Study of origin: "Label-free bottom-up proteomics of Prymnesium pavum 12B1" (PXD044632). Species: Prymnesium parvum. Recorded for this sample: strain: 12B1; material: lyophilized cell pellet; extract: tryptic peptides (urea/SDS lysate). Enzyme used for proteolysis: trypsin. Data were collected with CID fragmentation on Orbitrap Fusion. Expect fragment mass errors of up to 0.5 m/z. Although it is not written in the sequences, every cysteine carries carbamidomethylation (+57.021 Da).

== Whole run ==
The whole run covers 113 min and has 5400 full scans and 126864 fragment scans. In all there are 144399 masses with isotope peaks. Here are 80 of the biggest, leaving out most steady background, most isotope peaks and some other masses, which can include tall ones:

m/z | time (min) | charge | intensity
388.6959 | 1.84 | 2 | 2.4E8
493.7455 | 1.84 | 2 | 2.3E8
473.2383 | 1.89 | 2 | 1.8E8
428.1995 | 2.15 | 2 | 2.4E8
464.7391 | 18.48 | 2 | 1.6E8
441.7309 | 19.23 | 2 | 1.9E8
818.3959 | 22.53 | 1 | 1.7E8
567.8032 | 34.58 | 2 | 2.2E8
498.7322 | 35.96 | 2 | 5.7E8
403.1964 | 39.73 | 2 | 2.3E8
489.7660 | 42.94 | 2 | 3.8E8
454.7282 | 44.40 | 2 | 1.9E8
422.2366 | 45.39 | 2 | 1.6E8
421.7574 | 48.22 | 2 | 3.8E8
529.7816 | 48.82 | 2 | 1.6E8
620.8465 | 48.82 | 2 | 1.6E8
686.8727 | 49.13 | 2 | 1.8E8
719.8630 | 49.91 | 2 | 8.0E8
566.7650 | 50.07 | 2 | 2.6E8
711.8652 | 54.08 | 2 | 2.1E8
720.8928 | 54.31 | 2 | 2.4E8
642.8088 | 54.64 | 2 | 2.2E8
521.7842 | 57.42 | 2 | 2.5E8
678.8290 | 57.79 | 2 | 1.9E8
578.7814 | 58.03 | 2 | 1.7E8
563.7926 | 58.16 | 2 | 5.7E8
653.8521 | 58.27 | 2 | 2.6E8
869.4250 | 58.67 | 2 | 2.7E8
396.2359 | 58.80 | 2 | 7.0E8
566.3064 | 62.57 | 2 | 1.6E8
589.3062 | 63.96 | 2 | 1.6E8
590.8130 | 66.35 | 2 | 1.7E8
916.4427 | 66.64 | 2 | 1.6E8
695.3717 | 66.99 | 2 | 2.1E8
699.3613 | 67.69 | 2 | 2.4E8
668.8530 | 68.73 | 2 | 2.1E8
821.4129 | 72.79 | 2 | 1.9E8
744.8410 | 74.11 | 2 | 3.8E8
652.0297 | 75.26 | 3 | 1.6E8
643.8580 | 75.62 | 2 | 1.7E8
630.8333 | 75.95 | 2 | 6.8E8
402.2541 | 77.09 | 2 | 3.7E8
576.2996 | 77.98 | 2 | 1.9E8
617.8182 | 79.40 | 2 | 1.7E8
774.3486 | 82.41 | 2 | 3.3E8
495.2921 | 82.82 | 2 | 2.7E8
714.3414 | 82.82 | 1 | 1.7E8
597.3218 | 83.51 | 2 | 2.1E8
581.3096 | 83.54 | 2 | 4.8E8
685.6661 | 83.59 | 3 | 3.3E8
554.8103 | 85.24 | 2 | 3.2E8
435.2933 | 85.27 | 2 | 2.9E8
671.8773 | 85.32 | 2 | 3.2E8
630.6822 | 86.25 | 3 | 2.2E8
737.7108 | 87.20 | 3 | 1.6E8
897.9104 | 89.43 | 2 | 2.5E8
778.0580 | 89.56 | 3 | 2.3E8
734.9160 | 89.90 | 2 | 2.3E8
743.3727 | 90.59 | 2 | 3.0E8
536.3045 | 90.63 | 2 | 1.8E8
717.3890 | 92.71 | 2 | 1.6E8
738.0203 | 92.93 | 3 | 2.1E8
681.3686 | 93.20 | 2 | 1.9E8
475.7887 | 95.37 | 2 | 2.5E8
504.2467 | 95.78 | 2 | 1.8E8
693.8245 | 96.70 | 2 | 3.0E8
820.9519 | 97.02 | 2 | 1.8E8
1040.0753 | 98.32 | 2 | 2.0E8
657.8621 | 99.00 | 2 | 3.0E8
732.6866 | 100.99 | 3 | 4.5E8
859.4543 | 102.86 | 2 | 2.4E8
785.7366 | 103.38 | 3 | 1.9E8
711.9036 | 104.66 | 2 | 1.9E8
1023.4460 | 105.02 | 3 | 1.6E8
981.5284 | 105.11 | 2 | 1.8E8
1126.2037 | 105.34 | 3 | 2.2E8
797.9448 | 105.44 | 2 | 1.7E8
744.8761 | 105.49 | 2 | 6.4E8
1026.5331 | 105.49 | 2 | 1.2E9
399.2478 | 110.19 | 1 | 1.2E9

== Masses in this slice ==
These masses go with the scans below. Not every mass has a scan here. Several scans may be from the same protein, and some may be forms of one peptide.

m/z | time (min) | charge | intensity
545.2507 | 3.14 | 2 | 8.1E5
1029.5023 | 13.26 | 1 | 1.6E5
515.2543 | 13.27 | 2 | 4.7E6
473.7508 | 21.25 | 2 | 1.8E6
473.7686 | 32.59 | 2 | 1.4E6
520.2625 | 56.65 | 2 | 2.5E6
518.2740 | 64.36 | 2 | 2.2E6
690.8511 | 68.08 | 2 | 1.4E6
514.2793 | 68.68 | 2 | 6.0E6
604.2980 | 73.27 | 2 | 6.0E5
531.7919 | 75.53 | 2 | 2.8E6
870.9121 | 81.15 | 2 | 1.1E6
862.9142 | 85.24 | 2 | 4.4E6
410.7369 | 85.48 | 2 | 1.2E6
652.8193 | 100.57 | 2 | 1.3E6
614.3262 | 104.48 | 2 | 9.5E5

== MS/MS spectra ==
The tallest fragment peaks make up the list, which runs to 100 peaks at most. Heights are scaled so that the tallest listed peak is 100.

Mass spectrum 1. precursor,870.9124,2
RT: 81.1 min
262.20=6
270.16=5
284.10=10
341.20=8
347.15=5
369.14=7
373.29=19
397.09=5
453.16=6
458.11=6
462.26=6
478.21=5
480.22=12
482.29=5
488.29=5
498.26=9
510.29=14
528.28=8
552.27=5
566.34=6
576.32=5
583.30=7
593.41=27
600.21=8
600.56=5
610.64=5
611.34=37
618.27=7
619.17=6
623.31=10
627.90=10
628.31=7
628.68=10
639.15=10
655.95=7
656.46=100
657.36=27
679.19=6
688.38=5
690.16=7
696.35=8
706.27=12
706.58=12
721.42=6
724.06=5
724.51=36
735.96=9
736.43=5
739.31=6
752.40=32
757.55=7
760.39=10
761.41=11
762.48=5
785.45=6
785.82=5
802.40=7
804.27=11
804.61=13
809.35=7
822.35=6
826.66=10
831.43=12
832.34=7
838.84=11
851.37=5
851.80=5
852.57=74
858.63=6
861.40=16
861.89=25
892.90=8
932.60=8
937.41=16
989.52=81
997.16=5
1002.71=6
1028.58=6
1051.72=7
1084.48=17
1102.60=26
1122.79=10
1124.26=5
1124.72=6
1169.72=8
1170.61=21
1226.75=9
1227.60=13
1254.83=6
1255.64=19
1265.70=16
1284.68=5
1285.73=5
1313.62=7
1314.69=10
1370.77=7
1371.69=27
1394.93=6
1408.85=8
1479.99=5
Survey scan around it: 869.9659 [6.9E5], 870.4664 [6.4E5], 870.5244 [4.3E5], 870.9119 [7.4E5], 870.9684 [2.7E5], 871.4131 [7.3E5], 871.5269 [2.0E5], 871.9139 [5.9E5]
Suggested sequence: M[Oxidation]AQEYIGQFGGPIADK [confident]
From: glycerol-3-phosphate dehydrogenase (AB1Y20_021276, A0AB34JLL2)
Matched peaks: 262.20 -> y2+ | 347.15 -> b3+ | 458.11 -> b4-H2O+ | 583.30 -> y6-NH3+ | 600.21 -> y6+ | 611.34 -> a5+ | 639.15 -> b5+ | 657.36 -> y7+ | 752.40 -> b6+ | 809.35 -> b7+ | 861.89 -> prec-H2O++ | 932.60 -> y9+ | 937.41 -> b8+ | 989.52 -> y10+ | 1084.48 -> b9+ | 1102.60 -> y11+ | 1265.70 -> y12+

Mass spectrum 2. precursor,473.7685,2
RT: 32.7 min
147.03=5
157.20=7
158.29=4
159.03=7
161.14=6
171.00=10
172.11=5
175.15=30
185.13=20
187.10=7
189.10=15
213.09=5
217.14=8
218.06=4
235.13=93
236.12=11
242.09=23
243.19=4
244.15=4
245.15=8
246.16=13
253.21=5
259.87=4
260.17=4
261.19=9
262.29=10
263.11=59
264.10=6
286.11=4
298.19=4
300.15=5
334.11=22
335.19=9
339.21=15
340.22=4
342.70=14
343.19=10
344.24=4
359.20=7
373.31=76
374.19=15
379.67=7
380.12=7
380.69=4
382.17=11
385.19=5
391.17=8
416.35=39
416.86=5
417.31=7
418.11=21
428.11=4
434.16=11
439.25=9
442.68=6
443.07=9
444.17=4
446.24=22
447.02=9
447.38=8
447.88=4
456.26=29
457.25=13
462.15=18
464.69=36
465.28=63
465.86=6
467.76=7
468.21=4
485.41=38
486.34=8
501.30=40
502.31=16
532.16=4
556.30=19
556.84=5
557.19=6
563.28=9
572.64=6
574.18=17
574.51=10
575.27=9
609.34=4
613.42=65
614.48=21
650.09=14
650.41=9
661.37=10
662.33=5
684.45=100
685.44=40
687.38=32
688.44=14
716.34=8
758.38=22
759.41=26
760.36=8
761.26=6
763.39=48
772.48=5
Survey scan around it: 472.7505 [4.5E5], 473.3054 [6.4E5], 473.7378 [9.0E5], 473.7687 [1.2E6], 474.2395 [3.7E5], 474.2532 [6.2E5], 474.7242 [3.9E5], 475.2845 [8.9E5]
Suggested sequence: DFAGAPLKK [likely]
From: glycerol-3-phosphate dehydrogenase (AB1Y20_021276, A0AB34JLL2), if the peptide is right
Matched peaks: 147.03 -> y1+ | 235.13 -> a2+ | 245.15 -> b2-H2O+ | 263.11 -> b2+ | 334.11 -> b3+ | 342.70 -> y7++ | 391.17 -> b4+ | 416.35 -> y8++ | 462.15 -> b5+ | 464.69 -> prec-H2O++ | 485.41 -> y4+ | 486.34 -> y4+ M+1 | 556.30 -> y5+ | 613.42 -> y6+ | 614.48 -> y6+ M+1 | 684.45 -> y7+ | 685.44 -> y7+ M+1 | 772.48 -> a8+

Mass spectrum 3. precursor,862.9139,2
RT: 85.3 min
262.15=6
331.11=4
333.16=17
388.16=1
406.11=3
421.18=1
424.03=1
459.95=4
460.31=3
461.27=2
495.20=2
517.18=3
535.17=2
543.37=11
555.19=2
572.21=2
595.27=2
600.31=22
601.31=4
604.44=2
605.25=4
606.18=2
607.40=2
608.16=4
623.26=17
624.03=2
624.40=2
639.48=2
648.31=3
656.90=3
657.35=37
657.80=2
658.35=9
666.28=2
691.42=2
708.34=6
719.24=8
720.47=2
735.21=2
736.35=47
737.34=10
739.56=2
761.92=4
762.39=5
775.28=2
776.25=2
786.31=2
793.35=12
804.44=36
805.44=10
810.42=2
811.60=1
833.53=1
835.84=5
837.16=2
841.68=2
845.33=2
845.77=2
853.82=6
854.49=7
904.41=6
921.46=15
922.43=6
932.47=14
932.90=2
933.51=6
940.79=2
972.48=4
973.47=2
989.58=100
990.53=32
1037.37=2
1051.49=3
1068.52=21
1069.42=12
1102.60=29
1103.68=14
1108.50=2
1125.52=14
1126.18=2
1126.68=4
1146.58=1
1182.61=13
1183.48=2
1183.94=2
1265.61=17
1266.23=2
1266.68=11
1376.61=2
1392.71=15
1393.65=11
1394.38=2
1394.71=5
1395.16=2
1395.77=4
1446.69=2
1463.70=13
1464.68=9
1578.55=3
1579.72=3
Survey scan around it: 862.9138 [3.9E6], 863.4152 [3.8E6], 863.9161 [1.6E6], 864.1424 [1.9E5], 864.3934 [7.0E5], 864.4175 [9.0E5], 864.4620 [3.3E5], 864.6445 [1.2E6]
Relative to scan 1, the neutral mass is about 16.00 Da lighter. The peaks in common include that scan's y2+, y6+, y7+, y9+, y10+, y11+ and y12+. Shifted by that mass: that scan's b3+ to 331.11, b5+ to 623.26, b6+ to 736.35, b7+ to 793.35, b8+ to 921.46.
Suggested sequence: MAQEYIGQFGGPIADK [confident]
From: glycerol-3-phosphate dehydrogenase (AB1Y20_021276, A0AB34JLL2)
Matched peaks: 262.15 -> y2+ | 331.11 -> b3+ | 333.16 -> y3+ | 460.31 -> b4+ | 543.37 -> y5+ | 595.27 -> a5+ | 600.31 -> y6+ | 601.31 -> y6+ M+1 | 605.25 -> b5-H2O+ | 623.26 -> b5+ | 657.35 -> y7+ | 708.34 -> a6+ | 719.24 -> b6-NH3+ | 736.35 -> b6+ | 737.34 -> b6+ M+1 | 761.92 -> y14++ | 775.28 -> b7-H2O+ | 776.25 -> b7-NH3+ | 793.35 -> b7+ | 804.44 -> y8+ | 805.44 -> y8+ M+1 | 904.41 -> b8-NH3+ | 921.46 -> b8+ | 922.43 -> b8+ M+1 | 932.47 -> y9+ | 972.48 -> y10-NH3+ | 973.47 -> y10-NH3+ M+1 | 989.58 -> y10+ | 990.53 -> y10+ M+1 | 1051.49 -> b9-NH3+ | 1068.52 -> b9+ | 1069.42 -> b9+ M+1 | 1102.60 -> y11+ | 1103.68 -> y11+ M+1 | 1108.50 -> b10-NH3+ | 1125.52 -> b10+ | 1182.61 -> b11+ | 1183.48 -> b11+ M+1 | 1265.61 -> y12+ | 1376.61 -> y13-H2O+ | 1392.71 -> b13+ | 1393.65 -> b13+ M+1 | 1463.70 -> b14+ | 1464.68 -> b14+ M+1

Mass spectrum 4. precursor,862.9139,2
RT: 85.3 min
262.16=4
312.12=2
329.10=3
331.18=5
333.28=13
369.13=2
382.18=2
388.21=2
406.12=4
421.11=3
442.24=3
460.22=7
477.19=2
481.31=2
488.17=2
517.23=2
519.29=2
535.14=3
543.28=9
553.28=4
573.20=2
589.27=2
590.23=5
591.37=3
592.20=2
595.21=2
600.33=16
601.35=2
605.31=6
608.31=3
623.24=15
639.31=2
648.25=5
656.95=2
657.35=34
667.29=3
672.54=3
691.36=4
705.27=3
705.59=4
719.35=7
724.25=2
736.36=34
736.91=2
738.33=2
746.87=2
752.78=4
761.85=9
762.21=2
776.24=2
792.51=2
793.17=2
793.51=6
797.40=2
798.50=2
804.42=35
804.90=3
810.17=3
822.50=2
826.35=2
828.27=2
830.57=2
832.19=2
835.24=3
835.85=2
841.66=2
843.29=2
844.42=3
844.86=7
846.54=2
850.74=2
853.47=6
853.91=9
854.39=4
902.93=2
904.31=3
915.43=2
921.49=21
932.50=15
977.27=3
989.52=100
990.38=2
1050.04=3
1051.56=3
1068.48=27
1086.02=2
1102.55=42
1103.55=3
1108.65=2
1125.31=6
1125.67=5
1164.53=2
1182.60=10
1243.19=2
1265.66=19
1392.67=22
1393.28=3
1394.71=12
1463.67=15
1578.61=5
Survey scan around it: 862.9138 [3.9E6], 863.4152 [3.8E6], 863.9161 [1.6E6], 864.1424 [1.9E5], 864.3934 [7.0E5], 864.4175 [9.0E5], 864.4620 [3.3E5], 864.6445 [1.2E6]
The same precursor as scan 3 and at about the same time. The peaks in common include that scan's y6+, y7+, y8+, y9+, y10+, y11+, y12+ and y14++.
Suggested sequence: MAQEYIGQFGGPIADK [confident]
From: glycerol-3-phosphate dehydrogenase (AB1Y20_021276, A0AB34JLL2)
Matched peaks: 262.16 -> y2+ | 331.18 -> b3+ | 333.28 -> y3+ | 442.24 -> b4-H2O+ | 460.22 -> b4+ | 543.28 -> y5+ | 595.21 -> a5+ | 600.33 -> y6+ | 601.35 -> y6+ M+1 | 605.31 -> b5-H2O+ | 623.24 -> b5+ | 639.31 -> y7-H2O+ | 657.35 -> y7+ | 719.35 -> b6-NH3+ | 736.36 -> b6+ | 761.85 -> y14++ | 776.24 -> b7-NH3+ | 793.51 -> b7+ | 804.42 -> y8+ | 853.91 -> prec-H2O++ | 904.31 -> b8-NH3+ | 915.43 -> y9-NH3+ | 921.49 -> b8+ | 932.50 -> y9+ | 989.52 -> y10+ | 990.38 -> y10+ M+1 | 1051.56 -> b9-NH3+ | 1068.48 -> b9+ | 1102.55 -> y11+ | 1103.55 -> y11+ M+1 | 1164.53 -> b11-H2O+ | 1182.60 -> b11+ | 1265.66 -> y12+ | 1392.67 -> b13+ | 1394.71 -> y13+ | 1463.67 -> b14+ | 1578.61 -> b15+

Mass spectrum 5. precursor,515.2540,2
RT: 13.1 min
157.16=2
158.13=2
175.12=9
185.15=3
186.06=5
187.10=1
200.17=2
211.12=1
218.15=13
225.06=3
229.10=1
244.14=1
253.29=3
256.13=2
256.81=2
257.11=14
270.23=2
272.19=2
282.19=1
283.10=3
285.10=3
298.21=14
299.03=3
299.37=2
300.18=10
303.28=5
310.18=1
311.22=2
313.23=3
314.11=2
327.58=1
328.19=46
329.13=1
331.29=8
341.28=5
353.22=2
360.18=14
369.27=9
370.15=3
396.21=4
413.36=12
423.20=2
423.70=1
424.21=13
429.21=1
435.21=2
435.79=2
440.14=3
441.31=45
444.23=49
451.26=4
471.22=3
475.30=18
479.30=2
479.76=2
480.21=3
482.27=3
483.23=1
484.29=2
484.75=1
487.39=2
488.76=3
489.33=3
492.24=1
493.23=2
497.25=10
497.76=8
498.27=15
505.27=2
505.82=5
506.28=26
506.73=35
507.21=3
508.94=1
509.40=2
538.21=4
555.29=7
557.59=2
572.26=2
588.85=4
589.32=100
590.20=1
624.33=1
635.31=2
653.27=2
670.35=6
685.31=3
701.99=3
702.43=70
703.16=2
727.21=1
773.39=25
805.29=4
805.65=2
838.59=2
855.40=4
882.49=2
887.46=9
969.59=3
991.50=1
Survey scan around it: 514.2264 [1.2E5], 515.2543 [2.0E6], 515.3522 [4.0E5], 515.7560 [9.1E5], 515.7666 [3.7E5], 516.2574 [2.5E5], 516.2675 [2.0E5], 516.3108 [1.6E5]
Suggested sequence: AANAINDGQR [confident]
From: glycerol-3-phosphate dehydrogenase (AB1Y20_021276, A0AB34JLL2)
Matched peaks: 175.12 -> y1+ | 257.11 -> b3+ | 285.10 -> y2-H2O+ | 300.18 -> a4+ | 303.28 -> y2+ | 328.19 -> b4+ | 360.18 -> y3+ | 413.36 -> a5+ | 424.21 -> b5-NH3+ | 441.31 -> b5+ | 444.23 -> y8++ | 475.30 -> y4+ | 479.76 -> y9++ | 506.73 -> prec-H2O++ | 538.21 -> b6-NH3+ | 555.29 -> b6+ | 589.32 -> y5+ | 590.20 -> y5+ M+1 | 670.35 -> b7+ | 685.31 -> y6-NH3+ | 702.43 -> y6+ | 773.39 -> y7+ | 855.40 -> b9+ | 887.46 -> y8+

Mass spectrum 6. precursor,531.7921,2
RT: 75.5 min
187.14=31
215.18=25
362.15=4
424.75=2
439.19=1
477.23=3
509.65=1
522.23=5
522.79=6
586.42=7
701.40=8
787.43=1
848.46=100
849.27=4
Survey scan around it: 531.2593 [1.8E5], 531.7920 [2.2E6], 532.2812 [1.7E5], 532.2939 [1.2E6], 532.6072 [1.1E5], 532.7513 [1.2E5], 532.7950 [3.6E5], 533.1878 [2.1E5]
Suggested sequence: TIFDPVGSVK [probable]
From: glycerol-3-phosphate dehydrogenase (AB1Y20_021276, A0AB34JLL2)
Matched peaks: 187.14 -> a2+ | 215.18 -> b2+ | 362.15 -> b3+ | 424.75 -> y8++ | 477.23 -> b4+ | 522.79 -> prec-H2O++ | 586.42 -> y6+ | 701.40 -> y7+ | 848.46 -> y8+ | 849.27 -> y8+ M+1

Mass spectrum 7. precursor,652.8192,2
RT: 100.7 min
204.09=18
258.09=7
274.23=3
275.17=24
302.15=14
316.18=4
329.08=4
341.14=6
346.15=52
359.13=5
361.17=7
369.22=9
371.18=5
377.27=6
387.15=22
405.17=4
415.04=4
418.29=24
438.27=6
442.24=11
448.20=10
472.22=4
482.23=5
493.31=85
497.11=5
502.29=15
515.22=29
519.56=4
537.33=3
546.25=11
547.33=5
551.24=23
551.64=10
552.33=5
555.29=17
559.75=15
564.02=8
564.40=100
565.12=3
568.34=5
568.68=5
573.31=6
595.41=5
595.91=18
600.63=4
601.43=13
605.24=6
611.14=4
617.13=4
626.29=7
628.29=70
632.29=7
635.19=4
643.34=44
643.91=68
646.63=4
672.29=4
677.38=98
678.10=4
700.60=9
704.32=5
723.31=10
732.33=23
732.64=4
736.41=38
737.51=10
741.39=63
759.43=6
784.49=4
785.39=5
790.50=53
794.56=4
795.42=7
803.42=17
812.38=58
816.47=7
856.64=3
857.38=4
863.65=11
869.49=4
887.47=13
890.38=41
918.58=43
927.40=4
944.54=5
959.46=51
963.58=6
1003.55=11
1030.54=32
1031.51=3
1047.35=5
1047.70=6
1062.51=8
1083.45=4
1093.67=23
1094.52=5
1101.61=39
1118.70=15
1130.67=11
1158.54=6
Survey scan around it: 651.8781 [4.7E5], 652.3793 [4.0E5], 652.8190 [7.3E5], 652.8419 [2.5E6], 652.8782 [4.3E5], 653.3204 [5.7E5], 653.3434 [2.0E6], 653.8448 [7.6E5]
Suggested sequence: SDVLSAWQGWR [confident]
From: glycerol-3-phosphate dehydrogenase (AB1Y20_021276, A0AB34JLL2)
Matched peaks: 274.23 -> a3+ | 302.15 -> b3+ | 361.17 -> y2+ | 387.15 -> a4+ | 418.29 -> y3+ | 502.29 -> b5+ | 546.25 -> y4+ | 547.33 -> y4+ M+1 | 555.29 -> b6-H2O+ | 573.31 -> b6+ | 643.91 -> prec-H2O++ | 732.33 -> y5+ | 741.39 -> b7-H2O+ | 759.43 -> b7+ | 803.42 -> y6+ | 869.49 -> b8-H2O+ | 887.47 -> b8+ | 890.38 -> y7+ | 927.40 -> b9-NH3+ | 944.54 -> b9+ | 1003.55 -> y8+ | 1130.67 -> b10+

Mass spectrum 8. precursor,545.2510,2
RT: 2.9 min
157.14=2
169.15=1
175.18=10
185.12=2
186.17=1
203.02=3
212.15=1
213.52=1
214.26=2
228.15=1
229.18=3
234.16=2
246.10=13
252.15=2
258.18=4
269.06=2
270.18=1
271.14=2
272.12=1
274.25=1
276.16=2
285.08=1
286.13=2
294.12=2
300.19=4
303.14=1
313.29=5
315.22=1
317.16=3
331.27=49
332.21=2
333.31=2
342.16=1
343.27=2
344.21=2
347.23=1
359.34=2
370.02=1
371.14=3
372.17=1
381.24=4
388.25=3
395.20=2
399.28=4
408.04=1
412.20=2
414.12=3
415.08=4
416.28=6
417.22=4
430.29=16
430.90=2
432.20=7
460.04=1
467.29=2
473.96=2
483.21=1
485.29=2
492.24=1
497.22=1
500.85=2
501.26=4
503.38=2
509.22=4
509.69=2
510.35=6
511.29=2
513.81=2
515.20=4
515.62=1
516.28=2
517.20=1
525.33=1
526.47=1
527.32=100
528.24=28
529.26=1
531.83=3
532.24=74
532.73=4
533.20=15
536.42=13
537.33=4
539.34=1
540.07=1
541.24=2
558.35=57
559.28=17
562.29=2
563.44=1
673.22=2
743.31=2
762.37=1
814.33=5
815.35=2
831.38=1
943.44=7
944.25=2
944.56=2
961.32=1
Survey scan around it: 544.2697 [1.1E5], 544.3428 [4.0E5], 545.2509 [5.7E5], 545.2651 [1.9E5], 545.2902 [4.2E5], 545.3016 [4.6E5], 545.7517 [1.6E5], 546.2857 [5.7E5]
Suggested sequence: RMEDPNAEK [confident]
From: glycerol-3-phosphate dehydrogenase (AB1Y20_021276, A0AB34JLL2)
Matched peaks: 258.18 -> y2-H2O+ | 271.14 -> b2-NH3+ | 399.28 -> b3-H2O+ | 417.22 -> b3+ | 515.20 -> b4-NH3+ | 532.24 -> b4+ | 536.42 -> prec-H2O++ | 558.35 -> y5+ | 559.28 -> y5+ M+1 | 743.31 -> b6+ | 814.33 -> b7+ | 815.35 -> b7+ M+1 | 943.44 -> b8+ | 944.25 -> b8+ M+1

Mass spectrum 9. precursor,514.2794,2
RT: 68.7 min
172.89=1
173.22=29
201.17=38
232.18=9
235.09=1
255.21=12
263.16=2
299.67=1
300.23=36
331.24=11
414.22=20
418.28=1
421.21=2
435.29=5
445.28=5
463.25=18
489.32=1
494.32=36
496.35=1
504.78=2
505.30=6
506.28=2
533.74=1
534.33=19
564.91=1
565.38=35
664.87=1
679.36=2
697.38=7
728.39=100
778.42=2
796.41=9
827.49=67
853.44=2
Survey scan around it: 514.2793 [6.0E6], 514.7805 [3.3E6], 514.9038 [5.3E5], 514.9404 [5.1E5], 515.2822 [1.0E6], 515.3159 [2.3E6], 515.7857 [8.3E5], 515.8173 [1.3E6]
Suggested sequence: unknown

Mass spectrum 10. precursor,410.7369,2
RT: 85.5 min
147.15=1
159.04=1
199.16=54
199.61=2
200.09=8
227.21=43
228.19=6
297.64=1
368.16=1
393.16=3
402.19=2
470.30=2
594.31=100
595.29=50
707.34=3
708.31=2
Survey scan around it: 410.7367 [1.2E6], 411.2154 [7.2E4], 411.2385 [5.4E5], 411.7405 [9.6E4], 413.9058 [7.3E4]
Suggested sequence: LIWGGFK [confident]
From: glycerol-3-phosphate dehydrogenase (AB1Y20_021276, A0AB34JLL2)
Matched peaks: 147.15 -> y1+ | 199.16 -> a2+ | 227.21 -> b2+ | 470.30 -> b4+ | 594.31 -> y5+ | 595.29 -> y5+ M+1 | 707.34 -> y6+

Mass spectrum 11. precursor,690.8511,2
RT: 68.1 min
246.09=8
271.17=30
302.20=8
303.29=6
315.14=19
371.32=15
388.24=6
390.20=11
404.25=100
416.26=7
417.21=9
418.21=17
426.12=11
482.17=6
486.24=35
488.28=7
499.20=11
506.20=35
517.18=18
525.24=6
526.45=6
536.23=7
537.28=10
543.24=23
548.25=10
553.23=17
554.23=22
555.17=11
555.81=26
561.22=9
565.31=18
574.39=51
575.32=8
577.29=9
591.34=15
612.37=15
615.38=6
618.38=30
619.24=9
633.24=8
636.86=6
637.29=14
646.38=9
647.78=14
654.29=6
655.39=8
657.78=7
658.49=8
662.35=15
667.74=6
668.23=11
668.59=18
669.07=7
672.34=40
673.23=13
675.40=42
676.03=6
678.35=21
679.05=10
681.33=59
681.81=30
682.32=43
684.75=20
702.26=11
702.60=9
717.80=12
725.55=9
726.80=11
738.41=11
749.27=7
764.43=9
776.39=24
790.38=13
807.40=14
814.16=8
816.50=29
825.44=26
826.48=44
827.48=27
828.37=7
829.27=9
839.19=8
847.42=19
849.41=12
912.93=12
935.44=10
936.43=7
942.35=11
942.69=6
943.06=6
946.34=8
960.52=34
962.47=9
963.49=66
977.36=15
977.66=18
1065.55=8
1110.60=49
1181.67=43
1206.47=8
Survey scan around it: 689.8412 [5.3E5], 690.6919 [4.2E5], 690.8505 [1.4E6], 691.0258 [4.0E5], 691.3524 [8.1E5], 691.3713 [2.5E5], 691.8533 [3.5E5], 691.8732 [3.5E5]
Suggested sequence: AQAFFNQGITQR [confident]
From: Uncharacterized protein (AB1Y20_006472, A0AB34J0R2)
Matched peaks: 271.17 -> b3+ | 390.20 -> a4+ | 404.25 -> y3+ | 418.21 -> b4+ | 537.28 -> a5+ | 548.25 -> b5-NH3+ | 555.81 -> y9++ | 565.31 -> b5+ | 574.39 -> y5+ | 575.32 -> y5+ M+1 | 591.34 -> y10++ | 655.39 -> y11++ | 662.35 -> b6-NH3+ | 681.81 -> prec-H2O++ | 790.38 -> b7-NH3+ | 807.40 -> b7+ | 816.50 -> y7+ | 847.42 -> b8-NH3+ | 960.52 -> b9-NH3+ | 963.49 -> y8+ | 1110.60 -> y9+ | 1181.67 -> y10+ | 1206.47 -> b11+

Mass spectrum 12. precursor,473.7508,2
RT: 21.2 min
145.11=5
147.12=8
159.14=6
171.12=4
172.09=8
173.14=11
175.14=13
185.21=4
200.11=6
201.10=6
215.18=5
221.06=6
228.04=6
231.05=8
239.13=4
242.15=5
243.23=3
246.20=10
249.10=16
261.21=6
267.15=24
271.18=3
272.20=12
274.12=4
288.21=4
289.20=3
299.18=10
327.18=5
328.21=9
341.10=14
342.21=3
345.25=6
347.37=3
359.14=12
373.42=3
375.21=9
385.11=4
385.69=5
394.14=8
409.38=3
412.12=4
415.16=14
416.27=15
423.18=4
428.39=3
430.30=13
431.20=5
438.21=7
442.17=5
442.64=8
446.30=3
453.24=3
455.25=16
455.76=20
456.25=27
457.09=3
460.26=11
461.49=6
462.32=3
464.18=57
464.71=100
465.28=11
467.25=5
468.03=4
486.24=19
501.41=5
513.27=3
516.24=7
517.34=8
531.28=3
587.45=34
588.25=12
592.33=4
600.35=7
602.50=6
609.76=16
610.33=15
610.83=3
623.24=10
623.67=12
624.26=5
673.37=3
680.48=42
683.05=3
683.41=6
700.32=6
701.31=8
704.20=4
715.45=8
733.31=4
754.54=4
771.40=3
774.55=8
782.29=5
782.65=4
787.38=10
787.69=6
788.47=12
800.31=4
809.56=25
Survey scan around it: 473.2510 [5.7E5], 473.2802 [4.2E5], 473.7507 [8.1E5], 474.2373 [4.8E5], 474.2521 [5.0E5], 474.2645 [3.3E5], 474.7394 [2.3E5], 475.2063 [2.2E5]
Suggested sequence: HEYAVTVK [confident]
From: glycerol-3-phosphate dehydrogenase (AB1Y20_021276, A0AB34JLL2)
Matched peaks: 147.12 -> y1+ | 239.13 -> a2+ | 246.20 -> y2+ | 249.10 -> b2-H2O+ | 267.15 -> b2+ | 347.37 -> y3+ | 428.39 -> y4-H2O+ | 430.30 -> b3+ | 431.20 -> b3+ M+1 | 446.30 -> y4+ | 464.71 -> prec-H2O++ | 501.41 -> b4+ | 517.34 -> y5+ | 600.35 -> b5+ | 680.48 -> y6+ | 683.41 -> b6-H2O+ | 701.31 -> b6+ | 809.56 -> y7+

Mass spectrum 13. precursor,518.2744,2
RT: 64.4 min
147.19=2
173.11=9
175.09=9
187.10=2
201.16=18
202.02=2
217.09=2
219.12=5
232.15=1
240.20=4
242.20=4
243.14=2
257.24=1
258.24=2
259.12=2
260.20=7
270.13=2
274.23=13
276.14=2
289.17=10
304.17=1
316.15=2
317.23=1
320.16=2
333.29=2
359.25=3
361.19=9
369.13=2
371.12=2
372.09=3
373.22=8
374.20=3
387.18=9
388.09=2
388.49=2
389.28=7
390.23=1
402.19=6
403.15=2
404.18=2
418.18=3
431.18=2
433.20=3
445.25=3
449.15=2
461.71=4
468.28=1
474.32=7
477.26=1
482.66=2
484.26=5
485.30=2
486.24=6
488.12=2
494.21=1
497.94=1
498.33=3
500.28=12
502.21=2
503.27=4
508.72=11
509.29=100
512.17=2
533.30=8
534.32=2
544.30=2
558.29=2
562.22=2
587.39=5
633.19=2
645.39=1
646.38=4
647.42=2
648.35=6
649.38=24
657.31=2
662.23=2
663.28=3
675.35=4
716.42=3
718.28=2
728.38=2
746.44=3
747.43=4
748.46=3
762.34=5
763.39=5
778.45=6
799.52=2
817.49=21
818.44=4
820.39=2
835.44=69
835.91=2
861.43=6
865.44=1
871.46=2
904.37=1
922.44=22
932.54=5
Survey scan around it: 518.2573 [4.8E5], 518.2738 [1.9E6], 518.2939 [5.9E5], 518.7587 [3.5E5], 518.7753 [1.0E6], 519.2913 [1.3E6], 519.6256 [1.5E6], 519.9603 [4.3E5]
Suggested sequence: LSGEEFVVR [confident]
From: glycerol-3-phosphate dehydrogenase (AB1Y20_021276, A0AB34JLL2)
Matched peaks: 173.11 -> a2+ | 175.09 -> y1+ | 201.16 -> b2+ | 240.20 -> b3-H2O+ | 258.24 -> b3+ | 274.23 -> y2+ | 373.22 -> y3+ | 374.20 -> y3+ M+1 | 387.18 -> b4+ | 388.09 -> b4+ M+1 | 418.18 -> y7++ | 461.71 -> y8++ | 503.27 -> y4-NH3+ | 509.29 -> prec-H2O++ | 649.38 -> y5+ | 663.28 -> b6+ | 762.34 -> b7+ | 778.45 -> y6+ | 817.49 -> y7-H2O+ | 835.44 -> y7+ | 861.43 -> b8+ | 922.44 -> y8+

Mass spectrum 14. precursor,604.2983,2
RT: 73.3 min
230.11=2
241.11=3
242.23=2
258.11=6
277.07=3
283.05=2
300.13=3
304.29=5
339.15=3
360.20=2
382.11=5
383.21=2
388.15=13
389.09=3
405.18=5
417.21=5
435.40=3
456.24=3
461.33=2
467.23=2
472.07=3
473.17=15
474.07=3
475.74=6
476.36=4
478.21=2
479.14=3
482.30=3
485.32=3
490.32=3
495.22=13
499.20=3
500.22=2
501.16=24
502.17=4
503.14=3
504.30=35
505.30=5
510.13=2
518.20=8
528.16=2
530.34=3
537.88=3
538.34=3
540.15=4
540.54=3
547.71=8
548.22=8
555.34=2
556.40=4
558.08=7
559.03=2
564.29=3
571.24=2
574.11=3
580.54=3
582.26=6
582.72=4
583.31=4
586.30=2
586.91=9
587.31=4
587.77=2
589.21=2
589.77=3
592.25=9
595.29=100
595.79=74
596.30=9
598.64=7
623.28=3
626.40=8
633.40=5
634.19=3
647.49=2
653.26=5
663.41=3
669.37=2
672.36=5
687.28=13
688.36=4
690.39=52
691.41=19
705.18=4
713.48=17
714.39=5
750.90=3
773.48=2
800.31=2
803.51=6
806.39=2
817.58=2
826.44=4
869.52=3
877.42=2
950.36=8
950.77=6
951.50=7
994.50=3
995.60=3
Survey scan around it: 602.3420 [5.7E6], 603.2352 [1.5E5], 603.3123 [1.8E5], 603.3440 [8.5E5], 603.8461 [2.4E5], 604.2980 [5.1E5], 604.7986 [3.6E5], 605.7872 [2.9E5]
Suggested sequence: QEFLGESLER [confident]
From: Uncharacterized protein (AB1Y20_006472, A0AB34J0R2)
Matched peaks: 230.11 -> a2+ | 241.11 -> b2-NH3+ | 258.11 -> b2+ | 388.15 -> b3-NH3+ | 389.09 -> b3-NH3+ M+1 | 405.18 -> b3+ | 417.21 -> y3+ | 490.32 -> a4+ | 501.16 -> b4-NH3+ | 502.17 -> b4-NH3+ M+1 | 504.30 -> y4+ | 505.30 -> y4+ M+1 | 518.20 -> b4+ | 595.29 -> prec-H2O++ | 633.40 -> y5+ | 672.36 -> y6-H2O+ | 687.28 -> b6-NH3+ | 688.36 -> b6-NH3+ M+1 | 690.39 -> y6+ | 691.41 -> y6+ M+1 | 803.51 -> y7+

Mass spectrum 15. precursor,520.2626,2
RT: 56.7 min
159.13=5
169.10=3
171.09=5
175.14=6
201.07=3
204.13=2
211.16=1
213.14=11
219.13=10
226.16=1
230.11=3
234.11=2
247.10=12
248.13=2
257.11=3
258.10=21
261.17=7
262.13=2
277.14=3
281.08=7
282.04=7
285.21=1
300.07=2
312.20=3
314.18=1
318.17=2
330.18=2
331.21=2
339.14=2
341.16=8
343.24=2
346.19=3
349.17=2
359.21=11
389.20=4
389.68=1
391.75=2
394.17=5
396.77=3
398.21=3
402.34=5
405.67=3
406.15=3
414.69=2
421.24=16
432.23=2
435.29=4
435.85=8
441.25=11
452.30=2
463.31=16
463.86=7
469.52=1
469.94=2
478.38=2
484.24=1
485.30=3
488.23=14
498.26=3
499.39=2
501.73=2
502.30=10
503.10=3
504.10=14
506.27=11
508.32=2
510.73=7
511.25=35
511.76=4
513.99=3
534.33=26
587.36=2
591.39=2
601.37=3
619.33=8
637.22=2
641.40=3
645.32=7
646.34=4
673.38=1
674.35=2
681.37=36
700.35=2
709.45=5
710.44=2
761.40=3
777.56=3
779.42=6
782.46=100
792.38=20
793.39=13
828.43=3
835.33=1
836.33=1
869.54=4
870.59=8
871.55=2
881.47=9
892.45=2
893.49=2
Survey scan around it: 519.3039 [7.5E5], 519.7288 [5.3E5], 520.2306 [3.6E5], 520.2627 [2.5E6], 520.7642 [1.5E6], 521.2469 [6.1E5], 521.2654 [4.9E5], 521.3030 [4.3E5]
Suggested sequence: TGVTFICGGK [confident]
From: glycerol-3-phosphate dehydrogenase (AB1Y20_021276, A0AB34JLL2)
Matched peaks: 159.13 -> b2+ | 230.11 -> a3+ | 258.10 -> b3+ | 261.17 -> y3+ | 341.16 -> b4-H2O+ | 359.21 -> b4+ | 421.24 -> y4+ | 441.25 -> y8++ | 488.23 -> b5-H2O+ | 506.27 -> b5+ | 511.25 -> prec-H2O++ | 534.33 -> y5+ | 601.37 -> b6-H2O+ | 619.33 -> b6+ | 681.37 -> y6+ | 761.40 -> b7-H2O+ | 779.42 -> b7+ | 782.46 -> y7+ | 881.47 -> y8+

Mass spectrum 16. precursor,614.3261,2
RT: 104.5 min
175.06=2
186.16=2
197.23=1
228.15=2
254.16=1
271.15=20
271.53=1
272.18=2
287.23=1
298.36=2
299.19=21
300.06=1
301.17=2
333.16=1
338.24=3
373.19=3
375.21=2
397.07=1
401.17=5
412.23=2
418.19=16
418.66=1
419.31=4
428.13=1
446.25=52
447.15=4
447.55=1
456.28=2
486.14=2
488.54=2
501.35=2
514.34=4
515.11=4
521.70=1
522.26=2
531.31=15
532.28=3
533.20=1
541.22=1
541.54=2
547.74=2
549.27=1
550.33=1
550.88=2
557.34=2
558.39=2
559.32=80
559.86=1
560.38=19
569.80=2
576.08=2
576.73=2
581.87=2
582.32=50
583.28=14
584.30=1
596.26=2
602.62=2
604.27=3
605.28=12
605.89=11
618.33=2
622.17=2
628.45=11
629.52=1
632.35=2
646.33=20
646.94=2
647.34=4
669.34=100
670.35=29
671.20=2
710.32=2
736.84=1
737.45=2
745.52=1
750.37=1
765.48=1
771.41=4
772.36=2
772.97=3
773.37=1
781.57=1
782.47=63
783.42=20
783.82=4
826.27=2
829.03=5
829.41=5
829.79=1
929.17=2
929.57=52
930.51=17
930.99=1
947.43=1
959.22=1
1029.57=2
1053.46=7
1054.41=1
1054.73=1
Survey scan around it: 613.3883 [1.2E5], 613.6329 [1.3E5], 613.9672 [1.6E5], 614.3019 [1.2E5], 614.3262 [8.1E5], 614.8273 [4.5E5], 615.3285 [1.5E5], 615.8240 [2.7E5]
Suggested sequence: AGGLFLSPFYR [confident]
From: Uncharacterized protein (AB1Y20_006472, A0AB34J0R2)
Matched peaks: 271.15 -> a4+ | 299.19 -> b4+ | 338.24 -> y2+ | 418.19 -> a5+ | 446.25 -> b5+ | 447.15 -> b5+ M+1 | 531.31 -> a6+ | 559.32 -> b6+ | 569.80 -> y10-H2O++ | 582.32 -> y4+ | 583.28 -> y4+ M+1 | 605.28 -> prec-H2O++ | 628.45 -> b7-H2O+ | 629.52 -> b7-H2O+ M+1 | 646.33 -> b7+ | 669.34 -> y5+ | 670.35 -> y5+ M+1 | 782.47 -> y6+ | 783.42 -> y6+ M+1 | 929.57 -> y7+ | 930.51 -> y7+ M+1 | 1053.46 -> b10+ | 1054.41 -> b10+ M+1

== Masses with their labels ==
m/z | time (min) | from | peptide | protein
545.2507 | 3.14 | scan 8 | RMEDPNAEK | glycerol-3-phosphate dehydrogenase (A0AB34JLL2)
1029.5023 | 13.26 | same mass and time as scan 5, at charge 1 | AANAINDGQR | glycerol-3-phosphate dehydrogenase (A0AB34JLL2)
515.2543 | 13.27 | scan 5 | AANAINDGQR | glycerol-3-phosphate dehydrogenase (A0AB34JLL2)
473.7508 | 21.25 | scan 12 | HEYAVTVK | glycerol-3-phosphate dehydrogenase (A0AB34JLL2)
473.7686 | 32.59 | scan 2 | DFAGAPLKK (uncertain) | glycerol-3-phosphate dehydrogenase (A0AB34JLL2), if the peptide is right
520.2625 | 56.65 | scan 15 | TGVTFICGGK | glycerol-3-phosphate dehydrogenase (A0AB34JLL2)
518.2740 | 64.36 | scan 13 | LSGEEFVVR | glycerol-3-phosphate dehydrogenase (A0AB34JLL2)
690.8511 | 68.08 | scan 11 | AQAFFNQGITQR | Uncharacterized protein (A0AB34J0R2)
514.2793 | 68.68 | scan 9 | no label | -
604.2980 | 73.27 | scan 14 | QEFLGESLER | Uncharacterized protein (A0AB34J0R2)
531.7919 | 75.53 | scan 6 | TIFDPVGSVK | glycerol-3-phosphate dehydrogenase (A0AB34JLL2)
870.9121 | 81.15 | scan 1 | M[Oxidation]AQEYIGQFGGPIADK | glycerol-3-phosphate dehydrogenase (A0AB34JLL2)
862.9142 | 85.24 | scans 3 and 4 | MAQEYIGQFGGPIADK | glycerol-3-phosphate dehydrogenase (A0AB34JLL2)
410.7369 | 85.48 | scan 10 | LIWGGFK | glycerol-3-phosphate dehydrogenase (A0AB34JLL2)
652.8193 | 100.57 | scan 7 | SDVLSAWQGWR | glycerol-3-phosphate dehydrogenase (A0AB34JLL2)
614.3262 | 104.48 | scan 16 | AGGLFLSPFYR | Uncharacterized protein (A0AB34J0R2)

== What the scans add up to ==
- Scans 1, 3, 4, 5, 6, 7, 8, 10, 12, 13 and 15: 9 peptides of glycerol-3-phosphate dehydrogenase (AB1Y20_021276, A0AB34JLL2). These scans cover residues 121-127, 141-150, 303-311, 328-336, 421-431, 457-466, 551-560, 583-590 and 635-650 of its 763 residues. Scan 2 may belong here too.
- Scans 11, 14 and 16: 3 peptides of Uncharacterized protein (AB1Y20_006472, A0AB34J0R2). These scans cover residues 98-107, 167-178 and 459-469 of its 787 residues.